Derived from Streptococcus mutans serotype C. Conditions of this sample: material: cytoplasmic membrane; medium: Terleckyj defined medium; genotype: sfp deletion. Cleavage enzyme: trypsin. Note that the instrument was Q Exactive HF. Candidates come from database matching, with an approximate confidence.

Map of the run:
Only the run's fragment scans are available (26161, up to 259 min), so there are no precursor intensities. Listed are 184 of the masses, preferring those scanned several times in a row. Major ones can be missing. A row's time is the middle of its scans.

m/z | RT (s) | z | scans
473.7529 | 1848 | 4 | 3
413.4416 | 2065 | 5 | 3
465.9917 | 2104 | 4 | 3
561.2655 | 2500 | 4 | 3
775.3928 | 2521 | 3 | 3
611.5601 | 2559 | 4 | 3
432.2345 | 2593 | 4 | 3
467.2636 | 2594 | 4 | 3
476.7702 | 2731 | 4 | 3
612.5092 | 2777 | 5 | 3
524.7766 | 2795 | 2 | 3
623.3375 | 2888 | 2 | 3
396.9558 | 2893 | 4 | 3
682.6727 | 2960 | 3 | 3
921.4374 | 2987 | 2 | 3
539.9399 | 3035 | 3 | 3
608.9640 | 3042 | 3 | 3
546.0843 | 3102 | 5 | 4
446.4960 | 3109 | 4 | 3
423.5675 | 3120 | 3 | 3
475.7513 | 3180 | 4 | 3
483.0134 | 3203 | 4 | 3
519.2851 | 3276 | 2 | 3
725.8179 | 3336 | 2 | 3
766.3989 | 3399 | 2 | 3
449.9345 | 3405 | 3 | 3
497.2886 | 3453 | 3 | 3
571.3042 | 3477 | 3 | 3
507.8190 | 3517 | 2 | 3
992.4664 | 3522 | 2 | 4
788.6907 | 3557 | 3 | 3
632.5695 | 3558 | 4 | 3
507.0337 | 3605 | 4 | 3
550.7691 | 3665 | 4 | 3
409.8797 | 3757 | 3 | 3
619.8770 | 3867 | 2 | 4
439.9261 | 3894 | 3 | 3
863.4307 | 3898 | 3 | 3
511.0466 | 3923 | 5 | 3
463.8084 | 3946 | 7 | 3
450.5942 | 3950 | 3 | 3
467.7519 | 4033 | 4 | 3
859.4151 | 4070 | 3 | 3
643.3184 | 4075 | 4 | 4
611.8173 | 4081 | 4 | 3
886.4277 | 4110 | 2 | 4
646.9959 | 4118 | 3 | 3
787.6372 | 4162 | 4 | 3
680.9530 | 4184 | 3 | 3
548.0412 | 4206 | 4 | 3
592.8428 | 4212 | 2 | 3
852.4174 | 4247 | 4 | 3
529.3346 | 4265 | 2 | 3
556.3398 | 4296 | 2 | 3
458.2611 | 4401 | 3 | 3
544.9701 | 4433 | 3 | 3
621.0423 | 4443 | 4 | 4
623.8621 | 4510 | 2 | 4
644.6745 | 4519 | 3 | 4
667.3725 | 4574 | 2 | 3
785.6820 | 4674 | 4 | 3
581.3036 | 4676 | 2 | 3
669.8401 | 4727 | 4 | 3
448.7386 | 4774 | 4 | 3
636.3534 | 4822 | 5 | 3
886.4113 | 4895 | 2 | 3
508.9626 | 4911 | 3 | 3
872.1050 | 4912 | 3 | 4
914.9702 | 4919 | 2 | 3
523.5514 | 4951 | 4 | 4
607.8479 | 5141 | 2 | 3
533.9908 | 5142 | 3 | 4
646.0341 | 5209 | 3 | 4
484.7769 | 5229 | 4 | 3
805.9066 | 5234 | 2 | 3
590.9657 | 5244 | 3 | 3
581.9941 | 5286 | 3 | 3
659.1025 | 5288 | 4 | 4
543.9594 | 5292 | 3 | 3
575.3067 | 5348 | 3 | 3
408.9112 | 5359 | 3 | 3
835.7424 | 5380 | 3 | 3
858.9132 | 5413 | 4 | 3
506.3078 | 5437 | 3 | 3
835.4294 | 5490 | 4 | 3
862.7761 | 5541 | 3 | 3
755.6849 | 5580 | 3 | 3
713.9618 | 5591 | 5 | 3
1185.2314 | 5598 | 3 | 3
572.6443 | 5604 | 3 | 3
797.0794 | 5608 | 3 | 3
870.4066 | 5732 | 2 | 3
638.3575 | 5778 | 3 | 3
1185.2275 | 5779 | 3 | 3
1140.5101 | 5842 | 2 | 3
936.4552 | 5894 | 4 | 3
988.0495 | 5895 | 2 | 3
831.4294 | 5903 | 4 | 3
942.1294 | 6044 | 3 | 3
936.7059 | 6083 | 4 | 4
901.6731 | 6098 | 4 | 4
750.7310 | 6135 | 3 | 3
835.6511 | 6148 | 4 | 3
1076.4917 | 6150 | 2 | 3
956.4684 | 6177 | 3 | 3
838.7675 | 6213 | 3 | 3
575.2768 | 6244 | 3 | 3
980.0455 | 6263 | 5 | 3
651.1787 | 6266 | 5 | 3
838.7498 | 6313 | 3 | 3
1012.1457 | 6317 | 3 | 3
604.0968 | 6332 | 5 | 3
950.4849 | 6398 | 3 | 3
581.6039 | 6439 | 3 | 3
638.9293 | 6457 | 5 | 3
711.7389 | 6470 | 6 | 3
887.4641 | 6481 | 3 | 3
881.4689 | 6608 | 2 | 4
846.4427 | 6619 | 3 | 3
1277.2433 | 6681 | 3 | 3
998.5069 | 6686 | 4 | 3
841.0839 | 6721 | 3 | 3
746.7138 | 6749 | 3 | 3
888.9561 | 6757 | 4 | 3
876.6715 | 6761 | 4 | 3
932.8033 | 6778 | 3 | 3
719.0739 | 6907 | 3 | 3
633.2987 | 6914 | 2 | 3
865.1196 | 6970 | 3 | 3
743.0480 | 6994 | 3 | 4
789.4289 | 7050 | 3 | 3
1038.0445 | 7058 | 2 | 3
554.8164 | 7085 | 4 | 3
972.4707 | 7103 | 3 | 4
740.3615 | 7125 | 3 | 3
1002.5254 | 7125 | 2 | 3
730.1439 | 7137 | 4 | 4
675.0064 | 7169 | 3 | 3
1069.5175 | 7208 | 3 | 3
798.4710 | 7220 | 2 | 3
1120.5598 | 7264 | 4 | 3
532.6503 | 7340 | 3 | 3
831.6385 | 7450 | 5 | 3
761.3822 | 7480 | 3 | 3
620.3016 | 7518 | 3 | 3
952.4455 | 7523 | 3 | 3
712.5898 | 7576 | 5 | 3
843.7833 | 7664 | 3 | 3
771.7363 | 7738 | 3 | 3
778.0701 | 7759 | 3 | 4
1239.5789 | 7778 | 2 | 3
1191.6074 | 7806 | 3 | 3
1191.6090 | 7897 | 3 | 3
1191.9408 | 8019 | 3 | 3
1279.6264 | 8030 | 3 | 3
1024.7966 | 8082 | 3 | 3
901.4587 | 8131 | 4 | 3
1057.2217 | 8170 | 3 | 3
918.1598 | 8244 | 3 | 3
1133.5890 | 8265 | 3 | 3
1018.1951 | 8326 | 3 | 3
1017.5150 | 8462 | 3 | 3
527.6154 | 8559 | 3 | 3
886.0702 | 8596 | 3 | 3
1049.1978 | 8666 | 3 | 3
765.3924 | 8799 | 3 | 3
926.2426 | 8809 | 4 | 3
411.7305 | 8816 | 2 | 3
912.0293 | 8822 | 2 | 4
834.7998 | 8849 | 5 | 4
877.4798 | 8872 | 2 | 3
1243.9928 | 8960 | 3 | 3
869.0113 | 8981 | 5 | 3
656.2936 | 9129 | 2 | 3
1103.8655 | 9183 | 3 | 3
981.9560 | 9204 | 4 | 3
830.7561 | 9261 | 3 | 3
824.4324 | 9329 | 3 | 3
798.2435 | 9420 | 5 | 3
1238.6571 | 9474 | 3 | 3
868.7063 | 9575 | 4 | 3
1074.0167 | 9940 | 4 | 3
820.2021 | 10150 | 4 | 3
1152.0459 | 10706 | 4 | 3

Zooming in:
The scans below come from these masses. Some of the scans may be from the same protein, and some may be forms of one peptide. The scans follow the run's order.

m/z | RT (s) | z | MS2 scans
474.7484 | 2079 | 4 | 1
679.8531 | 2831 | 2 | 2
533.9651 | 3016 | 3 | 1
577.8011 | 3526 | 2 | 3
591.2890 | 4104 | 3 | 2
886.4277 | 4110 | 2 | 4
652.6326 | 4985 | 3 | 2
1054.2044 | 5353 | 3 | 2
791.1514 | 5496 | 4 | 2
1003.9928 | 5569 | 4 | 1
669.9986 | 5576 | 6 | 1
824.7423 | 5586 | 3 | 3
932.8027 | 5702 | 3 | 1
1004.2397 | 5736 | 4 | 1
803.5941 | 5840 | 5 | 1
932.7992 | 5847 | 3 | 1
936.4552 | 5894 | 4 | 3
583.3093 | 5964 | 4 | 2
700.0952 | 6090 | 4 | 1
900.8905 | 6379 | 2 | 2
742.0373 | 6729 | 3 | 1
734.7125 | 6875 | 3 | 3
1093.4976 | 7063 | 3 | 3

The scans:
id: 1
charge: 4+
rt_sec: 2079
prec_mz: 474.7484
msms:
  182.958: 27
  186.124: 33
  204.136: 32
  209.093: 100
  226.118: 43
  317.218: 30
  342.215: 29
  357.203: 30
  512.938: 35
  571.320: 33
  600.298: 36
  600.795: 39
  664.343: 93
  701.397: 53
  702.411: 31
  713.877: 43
What each peak is: {"y11^2+": 664.343, "y12^2+": 713.877, "y10^2+ M+1": 600.795, "y10^2+": 600.298}
Peptide matches:
#1 ANGVQVKGEFVTDRYGR (low)
Protein: Glucosyltransferase-I (gtfB, P08987), if the peptide is right

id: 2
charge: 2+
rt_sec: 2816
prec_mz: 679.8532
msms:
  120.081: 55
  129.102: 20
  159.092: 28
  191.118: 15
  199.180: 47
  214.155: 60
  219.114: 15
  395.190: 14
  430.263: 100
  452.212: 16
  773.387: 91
What each peak is: {"y4": 430.263, "y7": 773.387, "a2": 214.155, "y1-H2O": 129.102}
Peptide matches:
#1 QISTGVPMDPSVK (low)
Protein: Glucosyltransferase-I (gtfB, P08987) (or a close relative), if the peptide is right

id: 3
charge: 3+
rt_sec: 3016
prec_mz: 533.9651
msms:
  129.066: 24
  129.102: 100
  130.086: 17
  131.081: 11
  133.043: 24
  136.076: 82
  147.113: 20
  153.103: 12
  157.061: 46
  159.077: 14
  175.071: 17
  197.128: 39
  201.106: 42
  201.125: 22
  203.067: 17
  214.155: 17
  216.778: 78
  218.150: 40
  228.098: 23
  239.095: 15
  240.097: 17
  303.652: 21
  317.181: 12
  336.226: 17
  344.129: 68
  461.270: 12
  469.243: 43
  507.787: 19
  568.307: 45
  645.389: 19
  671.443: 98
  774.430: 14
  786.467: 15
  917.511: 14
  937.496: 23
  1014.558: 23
What each peak is: {"y1-H2O": 129.102, "y6": 671.443, "internal PMD": 344.129, "b6-H2O": 568.307, "b5-H2O": 469.243, "y9": 1014.558, "y1": 147.113, "y9^2+": 507.787, "a2": 214.155, "y1-NH3": 130.086, "y6^2+": 336.226, "y7": 786.467, "y8": 917.511}
Peptide matches:
#1 QISTGVPMDPSVKIK (fairly high)
Protein: Glucosyltransferase-I (gtfB, P08987) (or a close relative)

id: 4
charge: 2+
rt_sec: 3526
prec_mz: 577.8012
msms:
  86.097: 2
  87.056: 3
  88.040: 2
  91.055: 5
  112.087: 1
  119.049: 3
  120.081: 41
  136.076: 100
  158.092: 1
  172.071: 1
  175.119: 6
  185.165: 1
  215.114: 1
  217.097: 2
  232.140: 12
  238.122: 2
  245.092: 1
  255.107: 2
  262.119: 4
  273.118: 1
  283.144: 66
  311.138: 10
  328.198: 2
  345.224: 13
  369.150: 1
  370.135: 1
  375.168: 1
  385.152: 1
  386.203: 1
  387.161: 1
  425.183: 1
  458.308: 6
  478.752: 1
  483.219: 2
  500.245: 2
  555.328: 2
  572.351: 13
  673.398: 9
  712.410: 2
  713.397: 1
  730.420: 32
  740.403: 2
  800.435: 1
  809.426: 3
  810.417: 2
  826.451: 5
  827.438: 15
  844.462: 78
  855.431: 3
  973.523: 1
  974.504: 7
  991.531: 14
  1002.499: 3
What each peak is: {"imm Y": 136.076, "y8": 844.462, "a2": 283.144, "imm F": 120.081, "y7": 730.420, "y8-NH3": 827.438, "y9": 991.531, "y3": 345.224, "y5": 572.351, "y2": 232.140, "b2": 311.138, "y6": 673.398, "y9-NH3": 974.504, "y4": 458.308, "y1": 175.119, "y8-H2O": 826.451, "internal FN": 262.119, "imm N": 87.056, "y7-H2O": 712.410, "y3-NH3": 328.198, "imm L/I": 86.097, "y5-NH3": 555.328, "internal NGT-H2O": 255.107, "internal NGT": 273.118, "b3": 425.183, "imm R-NH3": 112.087, "internal NG": 172.071, "y1-NH3": 158.092, "internal NGTN": 387.161, "internal GTNI": 386.203, "y9-H2O": 973.523, "y2-NH3": 215.114, "y7-NH3": 713.397}
Peptide matches:
#1 YFNGTNILGR (high)
Protein: Glucosyltransferase-I (gtfB, P08987) (or a close relative)

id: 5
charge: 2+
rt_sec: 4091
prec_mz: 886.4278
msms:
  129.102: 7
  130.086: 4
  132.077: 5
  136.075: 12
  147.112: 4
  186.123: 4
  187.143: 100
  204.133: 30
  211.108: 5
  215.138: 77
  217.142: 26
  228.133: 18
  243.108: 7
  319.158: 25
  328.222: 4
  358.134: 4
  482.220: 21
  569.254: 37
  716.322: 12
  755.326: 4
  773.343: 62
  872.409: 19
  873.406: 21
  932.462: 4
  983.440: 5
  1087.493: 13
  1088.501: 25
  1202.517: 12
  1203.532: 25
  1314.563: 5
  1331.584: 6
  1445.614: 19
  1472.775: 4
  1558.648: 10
What each peak is: {"a2": 187.143, "b2": 215.138, "y7": 773.343, "y5": 569.254, "y2": 204.133, "y3": 319.158, "y4": 482.220, "y8": 872.409, "internal LN": 228.133, "y10": 1087.493, "imm Y": 136.075, "y11": 1202.517, "y6": 716.322, "internal NQ": 243.108, "y1-H2O": 129.102, "y9-NH3": 983.440, "internal NQD": 358.134, "y2-H2O": 186.123, "b3": 328.222, "y1": 147.112, "y7-H2O": 755.326, "y1-NH3": 130.086}
Peptide matches:
#1 TLLNQDSQVGFSYDGK (high)
Protein: Glucosyltransferase-I (gtfB, P08987)

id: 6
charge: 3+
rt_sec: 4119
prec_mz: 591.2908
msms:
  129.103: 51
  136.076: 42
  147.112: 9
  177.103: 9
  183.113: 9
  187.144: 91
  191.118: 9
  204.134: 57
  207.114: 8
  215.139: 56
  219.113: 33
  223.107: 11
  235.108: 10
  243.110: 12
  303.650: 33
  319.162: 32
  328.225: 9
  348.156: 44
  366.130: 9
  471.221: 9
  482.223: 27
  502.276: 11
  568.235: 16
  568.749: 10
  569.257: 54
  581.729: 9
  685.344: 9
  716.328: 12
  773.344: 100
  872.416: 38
Same neutral mass as scan 5, at another charge and at about the same time. The peaks in common include scan 5's y1, y2, y3, y4, y5, y6, y7 and y8.
What each peak is: {"y7": 773.344, "a2": 187.144, "y2": 204.134, "b2": 215.139, "y5": 569.257, "y1-H2O": 129.103, "imm Y": 136.076, "y8": 872.416, "y3": 319.162, "y4": 482.223, "y6": 716.328, "internal NQ": 243.110, "internal FS": 235.108, "internal LNQD": 471.221, "y1": 147.112, "b3": 328.225, "b6": 685.344, "internal SYD": 366.130, "internal FS-CO": 207.114}
Peptide matches:
#1 TLLNQDSQVGFSYDGK (high)
Protein: Glucosyltransferase-I (gtfB, P08987)

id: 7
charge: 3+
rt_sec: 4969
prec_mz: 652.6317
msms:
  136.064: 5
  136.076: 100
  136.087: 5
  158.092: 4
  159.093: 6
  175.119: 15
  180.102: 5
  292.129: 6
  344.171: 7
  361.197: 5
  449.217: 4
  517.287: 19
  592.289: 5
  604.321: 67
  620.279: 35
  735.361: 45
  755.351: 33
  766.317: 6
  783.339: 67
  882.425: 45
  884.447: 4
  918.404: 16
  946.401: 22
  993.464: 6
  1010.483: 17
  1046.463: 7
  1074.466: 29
What each peak is: {"imm Y": 136.076, "y5": 604.321, "b6": 783.339, "y6": 735.361, "y7": 882.425, "b5": 620.279, "a6": 755.351, "b8": 1074.466, "b7": 946.401, "y4": 517.287, "y8": 1010.483, "a7": 918.404, "y1": 175.119, "a8": 1046.463, "y2-NH3": 344.171, "y8-NH3": 993.464, "internal YQ": 292.129, "imm W": 159.093, "b6-NH3": 766.317, "y2": 361.197, "b3": 449.217, "y1-NH3": 158.092}
Peptide matches:
#1 RYENGYYQFMSGVWR (high)
Protein: Glucosyltransferase-I (gtfB, P08987)

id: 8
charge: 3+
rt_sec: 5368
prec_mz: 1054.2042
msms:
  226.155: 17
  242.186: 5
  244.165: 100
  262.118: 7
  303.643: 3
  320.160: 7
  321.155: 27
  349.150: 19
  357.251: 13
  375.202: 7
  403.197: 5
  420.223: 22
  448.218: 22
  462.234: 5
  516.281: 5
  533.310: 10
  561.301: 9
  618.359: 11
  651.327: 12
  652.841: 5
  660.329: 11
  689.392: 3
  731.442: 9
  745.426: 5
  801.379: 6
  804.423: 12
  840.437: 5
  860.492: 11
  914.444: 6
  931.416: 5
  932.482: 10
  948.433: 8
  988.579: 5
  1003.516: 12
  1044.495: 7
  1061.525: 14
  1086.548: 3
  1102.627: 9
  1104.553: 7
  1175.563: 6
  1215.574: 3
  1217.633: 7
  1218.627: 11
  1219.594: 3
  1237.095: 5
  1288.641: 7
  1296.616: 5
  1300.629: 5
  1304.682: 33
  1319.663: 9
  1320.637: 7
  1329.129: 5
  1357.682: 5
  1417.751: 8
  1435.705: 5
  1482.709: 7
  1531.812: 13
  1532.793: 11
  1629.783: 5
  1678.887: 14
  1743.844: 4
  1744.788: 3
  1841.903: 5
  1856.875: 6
What each peak is: {"y2": 244.165, "y11": 1304.682, "a4": 321.155, "a5": 420.223, "b5": 448.218, "b4": 349.150, "y2-H2O": 226.155, "y14": 1678.887, "y13": 1531.812, "y3": 357.251, "b10": 1003.516, "b8": 804.423, "b13-H2O^2+": 651.327, "b12": 1218.627, "y5": 618.359, "b13^2+": 660.329, "y7": 860.492, "a6": 533.310, "b9": 932.482, "y9": 1102.627, "b6": 561.301, "y6": 731.442, "b13": 1319.663, "y12": 1417.751, "internal FN": 262.118, "internal FNI": 375.202, "b14": 1482.709, "internal GYV": 320.160, "y10": 1217.633, "b11": 1104.553, "b24-NH3^2+": 1320.637, "y22^2+": 1300.629, "internal LK": 242.186, "y11^2+": 652.841, "y8": 988.579, "internal FNIS": 462.234, "b24^2+": 1329.129, "b15": 1629.783, "b16": 1743.844, "b11-H2O": 1086.548, "b7": 689.392, "b22^2+": 1215.574}
Peptide matches:
#1 GAGYVLKDQATNTYFNISDNKEINFLPK (high)
Protein: Glucosyltransferase-I (gtfB, P08987)

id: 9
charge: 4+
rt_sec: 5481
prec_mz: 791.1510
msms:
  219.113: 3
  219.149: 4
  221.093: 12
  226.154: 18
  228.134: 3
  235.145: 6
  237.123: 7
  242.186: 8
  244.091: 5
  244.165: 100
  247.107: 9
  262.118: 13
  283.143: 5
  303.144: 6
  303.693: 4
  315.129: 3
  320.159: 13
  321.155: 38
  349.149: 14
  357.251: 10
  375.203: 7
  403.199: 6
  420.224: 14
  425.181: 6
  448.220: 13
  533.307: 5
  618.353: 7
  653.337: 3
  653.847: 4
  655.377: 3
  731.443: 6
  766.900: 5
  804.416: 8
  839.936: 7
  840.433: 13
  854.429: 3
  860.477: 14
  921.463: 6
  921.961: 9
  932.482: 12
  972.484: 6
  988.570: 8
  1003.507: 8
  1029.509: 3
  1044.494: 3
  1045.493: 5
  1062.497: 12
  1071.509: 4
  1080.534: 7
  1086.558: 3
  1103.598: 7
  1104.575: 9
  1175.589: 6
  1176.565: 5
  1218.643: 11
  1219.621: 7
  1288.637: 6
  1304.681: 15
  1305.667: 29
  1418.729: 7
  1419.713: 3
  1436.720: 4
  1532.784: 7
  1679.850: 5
Compared with scan 8, the neutral mass is about 0.98 Da heavier. The peaks in common include that scan's b10, b11, y2, y3, y5, y6, y7 and y8. Shifted by that mass, divided by the ion's charge: that scan's y9 to 1103.598, y10 to 1218.643, y11 to 1305.667, y11^2+ to 653.337, y12 to 1418.729.
What each peak is: {"y2": 244.165, "a4": 321.155, "y11": 1305.667, "y2-H2O": 226.154, "b4": 349.149, "a5": 420.224, "y7": 860.477, "y14^2+": 840.433, "b5": 448.220, "internal FN": 262.118, "internal GYV": 320.159, "internal GY": 221.093, "b9": 932.482, "y10": 1218.643, "y3": 357.251, "b11": 1104.575, "y15^2+": 921.961, "b10": 1003.507, "internal LK": 242.186, "y8": 988.570, "b8": 804.416, "internal FNI": 375.203, "y9": 1103.598, "y5": 618.353, "y13": 1532.784, "y12": 1418.729, "b18^2+": 972.484, "y6": 731.443, "internal YFN": 425.181, "y11-NH3": 1288.637, "y14": 1679.850, "y13^2+": 766.900, "internal DQ": 244.091, "y18-NH3^2+": 1071.509, "y17^2+": 1029.509, "internal NI": 228.134, "y11^2+": 653.337, "b11-H2O": 1086.558, "internal DQA": 315.129}
Peptide matches:
#1 GAGYVLKDQATNTYFNISDN(deam)KEINFLPK (high)
Protein: Glucosyltransferase-I (gtfB, P08987)

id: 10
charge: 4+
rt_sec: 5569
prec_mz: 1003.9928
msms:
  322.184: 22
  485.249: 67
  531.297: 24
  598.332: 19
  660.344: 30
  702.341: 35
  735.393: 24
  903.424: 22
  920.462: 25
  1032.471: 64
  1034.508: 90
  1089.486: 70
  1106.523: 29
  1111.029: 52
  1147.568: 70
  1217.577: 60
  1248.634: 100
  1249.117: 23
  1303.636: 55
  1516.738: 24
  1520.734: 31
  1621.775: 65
What each peak is: {"y10": 1248.634, "y8": 1034.508, "b9": 1089.486, "y9": 1147.568, "y3": 485.249, "y14": 1621.775, "b8": 1032.471, "b10": 1217.577, "y21^2+": 1111.029, "b11^2+": 702.341, "y13": 1520.734, "b5": 660.344, "y7": 920.462, "b4": 531.297, "y5": 735.393, "b12": 1516.738, "y23^2+": 1249.117, "b7": 903.424, "y2": 322.184, "y4": 598.332}
Peptide matches:
#1 NRFIENEEGKWLYLGEDGAAVTGSQTINGQHLYFR (high)
Protein: Glucosyltransferase-I (gtfB, P08987)

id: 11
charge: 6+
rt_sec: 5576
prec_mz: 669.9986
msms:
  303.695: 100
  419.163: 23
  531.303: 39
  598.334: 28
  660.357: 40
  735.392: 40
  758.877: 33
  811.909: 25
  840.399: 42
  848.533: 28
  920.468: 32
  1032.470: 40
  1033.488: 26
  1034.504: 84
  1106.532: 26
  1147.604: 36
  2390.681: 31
What each peak is: {"y8": 1034.504, "b13^2+": 840.399, "b8": 1032.470, "y5": 735.392, "b4": 531.303, "y9": 1147.604, "b12^2+": 758.877, "y7": 920.468, "y4": 598.334}
Peptide matches:
#1 NRFIENEEGKWLYLGEDGAAVTGSQTINGQHLYFR at M+2 (low)
#2 NRFIENEEGKWLYLGEDGAAVTGSQ(deam)TINGQHLYFR at M+1 (very low)
#3 NRFIENEEGKWLYLGEDGAAVTGSQTIN(deam)GQHLYFR at M+1 (very low)
Protein: Glucosyltransferase-I (gtfB, P08987)

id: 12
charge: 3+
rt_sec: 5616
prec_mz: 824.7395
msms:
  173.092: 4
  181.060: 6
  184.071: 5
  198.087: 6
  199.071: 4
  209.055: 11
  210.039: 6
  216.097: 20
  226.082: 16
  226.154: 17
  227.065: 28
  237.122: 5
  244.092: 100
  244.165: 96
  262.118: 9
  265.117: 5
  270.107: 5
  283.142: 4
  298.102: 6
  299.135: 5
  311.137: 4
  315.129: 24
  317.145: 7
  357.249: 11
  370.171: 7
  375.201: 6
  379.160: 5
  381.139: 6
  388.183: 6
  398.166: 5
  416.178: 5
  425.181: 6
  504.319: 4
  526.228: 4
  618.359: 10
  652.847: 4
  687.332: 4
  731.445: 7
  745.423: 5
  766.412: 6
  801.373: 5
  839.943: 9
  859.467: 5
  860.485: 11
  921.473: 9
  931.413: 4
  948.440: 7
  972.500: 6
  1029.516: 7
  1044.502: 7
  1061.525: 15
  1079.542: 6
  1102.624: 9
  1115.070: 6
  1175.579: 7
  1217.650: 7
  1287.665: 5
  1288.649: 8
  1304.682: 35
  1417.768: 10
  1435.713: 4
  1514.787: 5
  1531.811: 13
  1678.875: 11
Relative to scan 8, this peptide measures about 688.39 Da lighter. Recurring here: that scan's y7, y9, y10, y11, y11^2+, y12, y13 and y14. Shifted by that mass: scan 8's b9 to 244.092 (b2 here), b10 to 315.129 (b3 here).
What each peak is: {"b2": 244.092, "y2": 244.165, "y11": 1304.682, "b2-NH3": 227.065, "b3": 315.129, "a2": 216.097, "y2-H2O": 226.154, "b2-H2O": 226.082, "y13": 1531.811, "y7": 860.485, "y14": 1678.875, "y3": 357.249, "y5": 618.359, "y12": 1417.768, "y9": 1102.624, "y14^2+": 839.943, "internal FN": 262.118, "y15^2+": 921.473, "y6": 731.445, "y10": 1217.650, "internal TNT": 317.145, "internal YFN": 425.181, "b3-NH3": 298.102, "internal FNI": 375.201, "a4": 388.183, "y18^2+": 1079.542, "y19^2+": 1115.070, "y13^2+": 766.412, "internal TNT-H2O": 299.135, "internal TY": 265.117, "y11-NH3": 1287.665, "internal NTY": 379.160, "internal TY-CO": 237.122, "y13-NH3": 1514.787, "b4-H2O": 398.166, "b4": 416.178, "internal NTYF": 526.228, "y4": 504.319, "internal AT": 173.092, "internal YF": 311.137, "internal YF-CO": 283.142, "y11^2+": 652.847}
Peptide matches:
#1 DQATNTYFNISDNKEINFLPK (high)
Protein: Glucosyltransferase-I (gtfB, P08987)

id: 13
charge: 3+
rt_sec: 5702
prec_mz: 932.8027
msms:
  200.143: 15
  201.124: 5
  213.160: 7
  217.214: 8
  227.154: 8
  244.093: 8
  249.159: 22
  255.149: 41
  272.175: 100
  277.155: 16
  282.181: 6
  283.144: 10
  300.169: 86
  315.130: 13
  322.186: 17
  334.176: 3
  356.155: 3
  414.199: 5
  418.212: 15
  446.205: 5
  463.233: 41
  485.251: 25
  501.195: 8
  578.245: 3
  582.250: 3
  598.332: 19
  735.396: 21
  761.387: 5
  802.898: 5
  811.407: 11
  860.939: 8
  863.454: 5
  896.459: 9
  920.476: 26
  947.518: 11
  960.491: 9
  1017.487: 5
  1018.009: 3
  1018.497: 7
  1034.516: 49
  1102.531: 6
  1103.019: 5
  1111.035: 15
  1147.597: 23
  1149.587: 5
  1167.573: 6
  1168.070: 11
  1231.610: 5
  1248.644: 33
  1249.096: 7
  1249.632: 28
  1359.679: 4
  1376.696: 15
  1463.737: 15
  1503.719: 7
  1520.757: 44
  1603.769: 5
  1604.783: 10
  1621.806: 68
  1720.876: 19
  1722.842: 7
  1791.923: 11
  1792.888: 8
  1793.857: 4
Against scan 10, the neutral mass is about 1216.56 Da lighter. The peaks in common include scan 10's y5, y7, y8, y10, y13, y14, y21^2+ and y23^2+.
What each peak is: {"a2": 272.175, "b2": 300.169, "y14": 1621.806, "y8": 1034.516, "y13": 1520.757, "b3": 463.233, "y10": 1248.644, "y7": 920.476, "y3": 485.251, "y9": 1147.597, "internal LY-CO": 249.159, "y5": 735.396, "y4": 598.332, "y15": 1720.876, "y2": 322.186, "internal LY": 277.155, "y21^2+": 1111.035, "y12": 1463.737, "y11": 1376.696, "internal DGAA": 315.130, "y14^2+": 811.407, "y16": 1791.923, "y22^2+ M+1": 1168.070, "y14-NH3": 1604.783, "y16^2+": 896.459, "y18^2+": 960.491, "y15^2+": 860.939, "internal DGA": 244.093, "y23^2+": 1249.096, "y13-NH3": 1503.719, "y22^2+": 1167.573, "y21-NH3^2+": 1102.531, "y8-NH3": 1017.487, "y6": 863.454, "y10-NH3": 1231.610, "y14-NH3^2+": 802.898, "internal VT": 201.124, "y11-NH3": 1359.679, "y19^2+": 1018.009, "internal YLG": 334.176}
Peptide matches:
#1 WLYLGEDGAAVTGSQTINGQHLYFR (fairly high)
Protein: Glucosyltransferase-I (gtfB, P08987)

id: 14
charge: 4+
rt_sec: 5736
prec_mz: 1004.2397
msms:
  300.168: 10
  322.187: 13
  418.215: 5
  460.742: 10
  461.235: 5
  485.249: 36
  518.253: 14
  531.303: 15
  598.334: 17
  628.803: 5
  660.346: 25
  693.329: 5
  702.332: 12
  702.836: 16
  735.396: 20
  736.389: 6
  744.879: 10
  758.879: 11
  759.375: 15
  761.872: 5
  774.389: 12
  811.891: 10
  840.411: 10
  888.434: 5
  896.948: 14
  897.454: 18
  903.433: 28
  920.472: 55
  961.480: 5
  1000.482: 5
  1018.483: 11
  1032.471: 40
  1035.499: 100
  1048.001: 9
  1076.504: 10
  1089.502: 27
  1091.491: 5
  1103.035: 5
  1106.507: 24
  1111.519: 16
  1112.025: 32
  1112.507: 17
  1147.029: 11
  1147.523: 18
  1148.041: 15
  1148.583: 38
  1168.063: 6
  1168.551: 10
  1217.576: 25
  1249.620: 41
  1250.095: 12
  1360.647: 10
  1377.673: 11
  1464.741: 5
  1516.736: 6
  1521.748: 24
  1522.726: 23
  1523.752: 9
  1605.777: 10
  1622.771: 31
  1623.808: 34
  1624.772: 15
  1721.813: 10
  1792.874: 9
Against scan 10, this peptide measures about 0.99 Da heavier. The peaks in common include scan 10's b10, b11^2+, b12, y2, y3, y4, y5 and y7. Shifted by that mass: that scan's y8 to 1035.499, y10 to 1249.620, y13 to 1521.748, y14 to 1622.771.
What each peak is: {"y8": 1035.499, "y7": 920.472, "y10": 1249.620, "b8": 1032.471, "y9": 1148.583, "y3": 485.249, "b19^2+ M+1": 1112.025, "y14": 1622.771, "b7": 903.433, "b9": 1089.502, "b5": 660.346, "b10": 1217.576, "y13": 1521.748, "y5": 735.396, "b14^2+ M+1": 897.454, "b20^2+ M+1": 1147.523, "y4": 598.334, "b19^2+": 1111.519, "b11^2+ M+1": 702.836, "b4": 531.303, "b12^2+ M+1": 759.375, "b14^2+": 896.948, "y8^2+": 518.253, "y2": 322.187, "b11^2+": 702.332, "b6": 774.389, "b12^2+": 758.879, "y11": 1377.673, "b20^2+": 1147.029, "y19^2+": 1018.483, "y14-NH3": 1605.777, "internal WL": 300.168, "y14^2+": 811.891, "b13^2+": 840.411, "y7^2+": 460.742, "y11-NH3": 1360.647, "b14": 1792.874, "b12": 1516.736, "y22^2+": 1168.063, "b3": 418.215, "b19-NH3^2+": 1103.035, "b11-H2O^2+": 693.329, "y12": 1464.741, "b14-NH3^2+": 888.434}
Peptide matches:
#1 NRFIENEEGKWLYLGEDGAAVTGSQTIN(deam)GQHLYFR (high)
Protein: Glucosyltransferase-I (gtfB, P08987)

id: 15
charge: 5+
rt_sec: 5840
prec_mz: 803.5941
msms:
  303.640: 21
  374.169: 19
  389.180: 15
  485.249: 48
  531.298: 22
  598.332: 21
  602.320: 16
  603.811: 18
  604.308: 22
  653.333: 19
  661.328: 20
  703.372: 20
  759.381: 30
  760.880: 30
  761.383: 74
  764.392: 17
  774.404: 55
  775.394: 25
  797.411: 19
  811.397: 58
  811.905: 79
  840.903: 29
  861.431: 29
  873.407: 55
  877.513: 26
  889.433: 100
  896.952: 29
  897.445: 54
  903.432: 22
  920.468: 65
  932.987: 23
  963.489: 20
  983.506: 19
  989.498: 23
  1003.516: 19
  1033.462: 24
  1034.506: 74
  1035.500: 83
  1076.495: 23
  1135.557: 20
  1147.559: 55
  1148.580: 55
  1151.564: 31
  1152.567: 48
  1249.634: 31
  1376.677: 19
What each peak is: {"y8 M+1": 1035.500, "y14^2+ M+1": 811.905, "y8": 1034.506, "y7": 920.468, "y14^2+": 811.397, "b14^2+": 897.445, "y3": 485.249, "b12^2+": 759.381, "y13^2+": 760.880, "b13^2+": 840.903, "b8": 1033.462, "b18^2+": 1076.495, "y7-NH3": 903.432, "y4": 598.332, "b5": 661.328}
Peptide matches:
#1 N(deam)RFIENEEGKWLYLGEDGAAVTGSQTINGQHLYFR (low)
#2 NRFIENEEGKWLYLGEDGAAVTGSQTIN(deam)GQHLYFR (very low)
Protein: Glucosyltransferase-I (gtfB, P08987), if the peptide is right

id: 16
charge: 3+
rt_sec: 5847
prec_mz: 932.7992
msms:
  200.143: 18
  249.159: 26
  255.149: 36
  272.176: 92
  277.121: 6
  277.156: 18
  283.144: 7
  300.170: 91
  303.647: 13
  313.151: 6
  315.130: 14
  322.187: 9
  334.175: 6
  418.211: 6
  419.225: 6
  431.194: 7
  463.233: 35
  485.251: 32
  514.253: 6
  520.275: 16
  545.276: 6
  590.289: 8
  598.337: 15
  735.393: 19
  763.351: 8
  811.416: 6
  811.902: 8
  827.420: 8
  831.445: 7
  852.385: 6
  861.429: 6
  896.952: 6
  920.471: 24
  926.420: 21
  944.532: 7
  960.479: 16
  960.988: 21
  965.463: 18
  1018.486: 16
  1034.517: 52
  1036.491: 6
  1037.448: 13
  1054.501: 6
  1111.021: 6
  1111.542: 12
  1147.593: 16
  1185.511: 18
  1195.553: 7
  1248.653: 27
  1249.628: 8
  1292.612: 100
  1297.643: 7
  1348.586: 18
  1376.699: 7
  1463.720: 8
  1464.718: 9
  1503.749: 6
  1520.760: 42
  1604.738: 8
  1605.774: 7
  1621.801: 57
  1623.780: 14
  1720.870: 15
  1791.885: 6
Same precursor as scan 13, but 2 min later. Shared peaks include that scan's y12, y13, y14, y14^2+, y15, y16, y18^2+ and y21^2+.
What each peak is: {"a2": 272.176, "b2": 300.170, "y14": 1621.801, "y8": 1034.517, "y13": 1520.760, "b3": 463.233, "y3": 485.251, "y10": 1248.653, "internal LY-CO": 249.159, "y7": 920.471, "y18^2+ M+1": 960.988, "y5": 735.393, "internal LY": 277.156, "y9": 1147.593, "y18^2+": 960.479, "y4": 598.337, "y15": 1720.870, "internal DGAA": 315.130, "y12 M+1": 1464.718, "y2": 322.187, "y12": 1463.720, "y11": 1376.699, "internal YLG": 334.175, "y14^2+": 811.416, "y16": 1791.885, "y21^2+": 1111.021, "y13-NH3": 1503.749}
Peptide matches:
#1 WLYLGEDGAAVTGSQTINGQHLYFR (high)
Protein: Glucosyltransferase-I (gtfB, P08987)
Further peaks fit a co-eluting peptide: VGDGPFPTELFDQTGER [z=2] - y5 590.289, y7 852.385, y8 965.463, y10 1195.553, y11 1292.612

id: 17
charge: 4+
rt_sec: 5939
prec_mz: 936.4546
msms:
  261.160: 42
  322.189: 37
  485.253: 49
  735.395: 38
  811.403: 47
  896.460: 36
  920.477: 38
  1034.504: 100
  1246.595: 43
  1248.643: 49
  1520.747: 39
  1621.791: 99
Relative to scan 10, the neutral mass is about 270.15 Da lighter. Recurring here: scan 10's y2, y3, y5, y7, y8, y10, y13 and y14. Shifted by that mass: scan 10's b12 to 1246.595 (b10 here).
What each peak is: {"y8": 1034.504, "y14": 1621.791, "y3": 485.253, "y10": 1248.643, "y14^2+": 811.403, "b10": 1246.595, "b2": 261.160, "y13": 1520.747, "y5": 735.395, "y7": 920.477, "y2": 322.189, "y16^2+": 896.460}
Peptide matches:
#1 FIENEEGKWLYLGEDGAAVTGSQTINGQHLYFR (fairly high)
Protein: Glucosyltransferase-I (gtfB, P08987)

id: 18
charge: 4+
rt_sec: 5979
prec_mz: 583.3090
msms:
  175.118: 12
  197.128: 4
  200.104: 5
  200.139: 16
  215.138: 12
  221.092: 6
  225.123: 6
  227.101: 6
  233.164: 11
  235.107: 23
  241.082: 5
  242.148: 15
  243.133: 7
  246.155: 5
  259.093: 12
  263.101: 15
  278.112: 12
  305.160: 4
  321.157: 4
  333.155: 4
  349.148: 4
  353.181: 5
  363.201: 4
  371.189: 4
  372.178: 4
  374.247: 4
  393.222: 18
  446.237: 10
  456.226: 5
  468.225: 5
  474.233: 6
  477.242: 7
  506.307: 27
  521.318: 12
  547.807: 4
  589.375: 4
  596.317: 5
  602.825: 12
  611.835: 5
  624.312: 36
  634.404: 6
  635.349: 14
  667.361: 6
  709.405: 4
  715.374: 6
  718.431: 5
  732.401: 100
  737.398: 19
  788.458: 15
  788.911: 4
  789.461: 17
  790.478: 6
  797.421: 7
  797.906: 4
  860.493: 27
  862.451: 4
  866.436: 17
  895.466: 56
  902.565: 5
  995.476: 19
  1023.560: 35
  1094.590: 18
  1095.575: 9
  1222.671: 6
What each peak is: {"y8": 1023.560, "y7": 860.493, "y4": 521.318, "b3": 278.112, "y11-NH3^2+": 667.361, "b2": 221.092, "y5": 634.404, "y10": 1222.671, "b4": 349.148, "a4": 321.157, "y3": 374.247}
Peptide matches:
#1 YGGAFLEELQAKYPELFARK (fairly high)
Protein: Glucosyltransferase-I (gtfB, P08987) (or a close relative)

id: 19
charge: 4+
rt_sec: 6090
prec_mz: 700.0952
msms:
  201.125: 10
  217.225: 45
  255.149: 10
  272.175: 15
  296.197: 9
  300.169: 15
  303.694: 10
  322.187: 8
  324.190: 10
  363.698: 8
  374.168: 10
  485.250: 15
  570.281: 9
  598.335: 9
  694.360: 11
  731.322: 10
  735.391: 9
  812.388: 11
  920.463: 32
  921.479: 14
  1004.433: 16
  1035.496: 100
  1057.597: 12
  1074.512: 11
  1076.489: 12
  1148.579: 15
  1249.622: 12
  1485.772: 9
Against scan 13, this peptide measures about 0.97 Da heavier. Recurring here: scan 13's b2, y2, y3, y4, y5 and y7. Moved by the same mass: that scan's y8 to 1035.496, y9 to 1148.579, y10 to 1249.622.
What each peak is: {"y8": 1035.496, "y7": 920.463, "a2": 272.175, "y9": 1148.579, "y3": 485.250, "b2": 300.169, "y10": 1249.622, "b10": 1076.489, "y20-NH3^2+": 1074.512, "internal VT": 201.125, "internal TGSQ": 374.168, "y5": 735.391, "y4": 598.335, "y2": 322.187}
Peptide matches:
#1 WLYLGEDGAAVTGSQTIN(deam)GQHLYFR (fairly high)
Protein: Glucosyltransferase-I (gtfB, P08987)

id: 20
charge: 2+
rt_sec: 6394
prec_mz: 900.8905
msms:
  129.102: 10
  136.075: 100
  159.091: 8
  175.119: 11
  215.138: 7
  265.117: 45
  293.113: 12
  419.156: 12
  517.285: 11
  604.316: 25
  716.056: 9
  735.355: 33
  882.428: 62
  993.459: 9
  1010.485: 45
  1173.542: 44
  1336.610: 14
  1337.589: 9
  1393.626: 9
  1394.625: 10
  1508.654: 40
Compared with scan 7, the neutral mass is about 155.11 Da lighter. The peaks in common include scan 7's y1, y4, y5, y6, y7 and y8.
What each peak is: {"imm Y": 136.075, "y7": 882.428, "a2": 265.117, "y8": 1010.485, "y9": 1173.542, "y12": 1508.654, "y6": 735.355, "y5": 604.316, "y10": 1336.610, "b2": 293.113, "y4": 517.285, "y1": 175.119, "y11 M+1": 1394.625, "y11": 1393.626, "y8-NH3": 993.459, "imm W": 159.091}
Peptide matches:
#1 YEN(deam)GYYQFMSGVWR (fairly high)
Protein: Glucosyltransferase-I (gtfB, P08987)

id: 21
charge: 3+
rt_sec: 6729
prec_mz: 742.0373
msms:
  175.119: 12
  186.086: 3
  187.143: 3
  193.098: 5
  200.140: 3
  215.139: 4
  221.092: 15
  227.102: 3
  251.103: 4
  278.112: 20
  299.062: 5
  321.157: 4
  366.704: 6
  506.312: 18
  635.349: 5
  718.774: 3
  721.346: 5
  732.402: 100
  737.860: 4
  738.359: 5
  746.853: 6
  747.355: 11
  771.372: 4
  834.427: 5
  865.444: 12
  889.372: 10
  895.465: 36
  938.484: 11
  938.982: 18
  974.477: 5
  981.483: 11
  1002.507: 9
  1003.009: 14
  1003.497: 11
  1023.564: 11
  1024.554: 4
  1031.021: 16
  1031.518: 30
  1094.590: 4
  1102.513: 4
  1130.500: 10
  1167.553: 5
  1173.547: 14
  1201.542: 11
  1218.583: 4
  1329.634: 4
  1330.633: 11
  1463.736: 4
What each peak is: {"y6": 732.402, "y7": 895.465, "y18^2+ M+1": 1031.518, "b3": 278.112, "y4": 506.312, "y15^2+ M+1": 938.982, "y18^2+": 1031.021, "b2": 221.092, "y17^2+ M+1": 1003.009, "a11": 1173.547, "y1": 175.119, "b17-NH3^2+": 981.483, "y15^2+": 938.484, "b11": 1201.542, "y8": 1023.564, "b10": 1130.500, "b8": 889.372, "y17^2+": 1002.507, "b13^2+": 746.853, "y6^2+": 366.704, "b13-H2O^2+ M+1": 738.359, "y5": 635.349, "a2": 193.098, "y9": 1094.590, "b12": 1329.634, "b13-H2O^2+": 737.860, "a10": 1102.513, "internal GGA": 186.086, "internal AK": 200.140, "internal PE": 227.102}
Peptide matches:
#1 YGGAFLEELQAKYPELFAR plus a sodium ion in place of a proton (+21.982 Da), site not determined (fairly high)
Protein: Glucosyltransferase-I (gtfB, P08987) (or a close relative)

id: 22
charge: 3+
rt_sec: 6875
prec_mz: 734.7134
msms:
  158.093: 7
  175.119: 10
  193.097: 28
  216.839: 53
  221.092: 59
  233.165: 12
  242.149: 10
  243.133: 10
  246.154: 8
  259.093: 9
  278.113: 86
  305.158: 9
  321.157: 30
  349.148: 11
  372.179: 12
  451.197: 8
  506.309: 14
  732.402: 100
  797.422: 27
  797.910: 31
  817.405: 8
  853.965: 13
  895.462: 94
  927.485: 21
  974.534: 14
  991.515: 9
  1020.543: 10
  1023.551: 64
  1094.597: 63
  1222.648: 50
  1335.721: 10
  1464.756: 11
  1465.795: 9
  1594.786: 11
Relative to scan 21, this peptide measures about 21.97 Da lighter. Shared peaks include that scan's b2, b3, y1, y4, y6, y7, y8 and y9. Moved by the same mass, divided by the ion's charge: scan 21's y15^2+ to 927.485, y17^2+ to 991.515.
What each peak is: {"y6": 732.402, "y7": 895.462, "b3": 278.113, "y8": 1023.551, "y9": 1094.597, "b2": 221.092, "y10": 1222.648, "a2": 193.097, "y13^2+": 797.422, "y15^2+": 927.485, "y4": 506.309, "y14^2+": 853.965, "y12": 1464.756, "b4": 349.148, "y11": 1335.721, "internal LQ": 242.149, "y1": 175.119, "internal LE": 243.133, "y17^2+": 991.515, "internal EE": 259.093, "y2": 246.154, "y1-NH3": 158.093}
Peptide matches:
#1 YGGAFLEELQAKYPELFAR (high)
Protein: Glucosyltransferase-I (gtfB, P08987) (or a close relative)

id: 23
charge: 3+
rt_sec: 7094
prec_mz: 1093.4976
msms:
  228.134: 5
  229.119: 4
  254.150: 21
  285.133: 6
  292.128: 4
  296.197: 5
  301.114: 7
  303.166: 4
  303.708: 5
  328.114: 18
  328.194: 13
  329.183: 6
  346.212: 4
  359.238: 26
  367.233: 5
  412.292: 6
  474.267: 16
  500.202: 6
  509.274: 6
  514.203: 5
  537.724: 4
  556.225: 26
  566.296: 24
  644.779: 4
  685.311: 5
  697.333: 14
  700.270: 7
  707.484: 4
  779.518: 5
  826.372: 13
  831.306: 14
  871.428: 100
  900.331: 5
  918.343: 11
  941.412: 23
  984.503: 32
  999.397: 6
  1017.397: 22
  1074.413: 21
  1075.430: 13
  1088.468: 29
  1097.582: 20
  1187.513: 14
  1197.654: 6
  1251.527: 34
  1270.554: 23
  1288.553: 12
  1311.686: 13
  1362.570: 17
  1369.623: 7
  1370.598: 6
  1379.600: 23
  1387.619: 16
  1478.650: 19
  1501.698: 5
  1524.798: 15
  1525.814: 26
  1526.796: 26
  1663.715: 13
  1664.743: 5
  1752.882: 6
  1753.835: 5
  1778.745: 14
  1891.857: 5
What each peak is: {"y10": 1251.527, "y9": 1088.468, "y5": 566.296, "y8": 941.412, "y11": 1379.600, "b12-H2O": 1270.554, "b9": 1017.397, "b10": 1074.413, "y12": 1478.650, "y11-NH3": 1362.570, "b13": 1387.619, "b11": 1187.513, "y15": 1778.745, "b7": 831.306, "y6": 697.333, "y7": 826.372, "y14": 1663.715, "b12": 1288.553, "b8": 918.343, "internal DGQ": 301.114, "b13-H2O": 1369.623, "b6": 700.270, "b2": 285.133, "b13-NH3": 1370.598, "b9-H2O^2+": 500.202, "y3-NH3": 329.183, "y4": 509.274, "b9-H2O": 999.397, "y16": 1891.857, "b13-H2O^2+": 685.311, "b8-H2O": 900.331, "b4": 514.203, "internal QV": 228.134, "b10^2+": 537.724, "internal ID": 229.119, "y3": 346.212, "b12^2+": 644.779, "internal QY": 292.128}
Peptide matches:
#1 HFNN(deam)GEMSVGLTVIDGQVQYFDEMGYQAK (fairly high)
#2 HFN(deam)NGEMSVGLTVIDGQVQYFDEMGYQAK (very low)
Protein: Glucosyltransferase-I (gtfB, P08987)

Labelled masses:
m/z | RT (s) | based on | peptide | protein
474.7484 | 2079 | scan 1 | ANGVQVKGEFVTDRYGR (uncertain) | gtfB, if the peptide is right
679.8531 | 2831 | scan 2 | QISTGVPMDPSVK (uncertain) | gtfB (or a close relative), if the peptide is right
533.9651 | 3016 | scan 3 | QISTGVPMDPSVKIK | gtfB (or a close relative)
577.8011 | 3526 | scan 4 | YFNGTNILGR | gtfB (or a close relative)
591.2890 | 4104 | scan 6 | TLLNQDSQVGFSYDGK | gtfB
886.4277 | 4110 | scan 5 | TLLNQDSQVGFSYDGK | gtfB
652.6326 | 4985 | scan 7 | RYENGYYQFMSGVWR | gtfB
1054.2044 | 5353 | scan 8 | GAGYVLKDQATNTYFNISDNKEINFLPK | gtfB
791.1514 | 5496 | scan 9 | GAGYVLKDQATNTYFNISDN(deam)KEINFLPK | gtfB
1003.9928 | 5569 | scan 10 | NRFIENEEGKWLYLGEDGAAVTGSQTINGQHLYFR | gtfB
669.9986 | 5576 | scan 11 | NRFIENEEGKWLYLGEDGAAVTGSQTINGQHLYFR at M+2 (uncertain) | gtfB
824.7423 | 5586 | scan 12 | DQATNTYFNISDNKEINFLPK | gtfB
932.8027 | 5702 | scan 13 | WLYLGEDGAAVTGSQTINGQHLYFR | gtfB
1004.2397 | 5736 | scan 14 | NRFIENEEGKWLYLGEDGAAVTGSQTIN(deam)GQHLYFR | gtfB
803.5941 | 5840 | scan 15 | N(deam)RFIENEEGKWLYLGEDGAAVTGSQTINGQHLYFR (only a guess) | gtfB, if the peptide is right
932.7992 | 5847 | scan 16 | WLYLGEDGAAVTGSQTINGQHLYFR | gtfB
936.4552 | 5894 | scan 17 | FIENEEGKWLYLGEDGAAVTGSQTINGQHLYFR | gtfB
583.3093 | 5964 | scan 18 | YGGAFLEELQAKYPELFARK | gtfB (or a close relative)
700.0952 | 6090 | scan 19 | WLYLGEDGAAVTGSQTIN(deam)GQHLYFR | gtfB
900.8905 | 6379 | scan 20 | YEN(deam)GYYQFMSGVWR | gtfB
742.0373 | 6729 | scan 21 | YGGAFLEELQAKYPELFAR with a sodium ion in place of a proton (+21.982 Da); the site is not settled | gtfB (or a close relative)
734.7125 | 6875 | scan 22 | YGGAFLEELQAKYPELFAR | gtfB (or a close relative)
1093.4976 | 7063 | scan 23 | HFNN(deam)GEMSVGLTVIDGQVQYFDEMGYQAK (site uncertain) | gtfB

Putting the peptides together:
- Scans 3, 4, 5, 6, 7, 8, 9, 10, 11, 12, 13, 14, 16, 17, 18, 19, 20, 21, 22 and 23: 13 peptides of Glucosyltransferase-I (gtfB, P08987). These scans cover residues 981-1015, 1021-1074, 1148-1191 and 1215-1249 of its 1476 residues. 4 of the peptides could also come from a close relative. Scans 1, 2 and 15 may belong here too.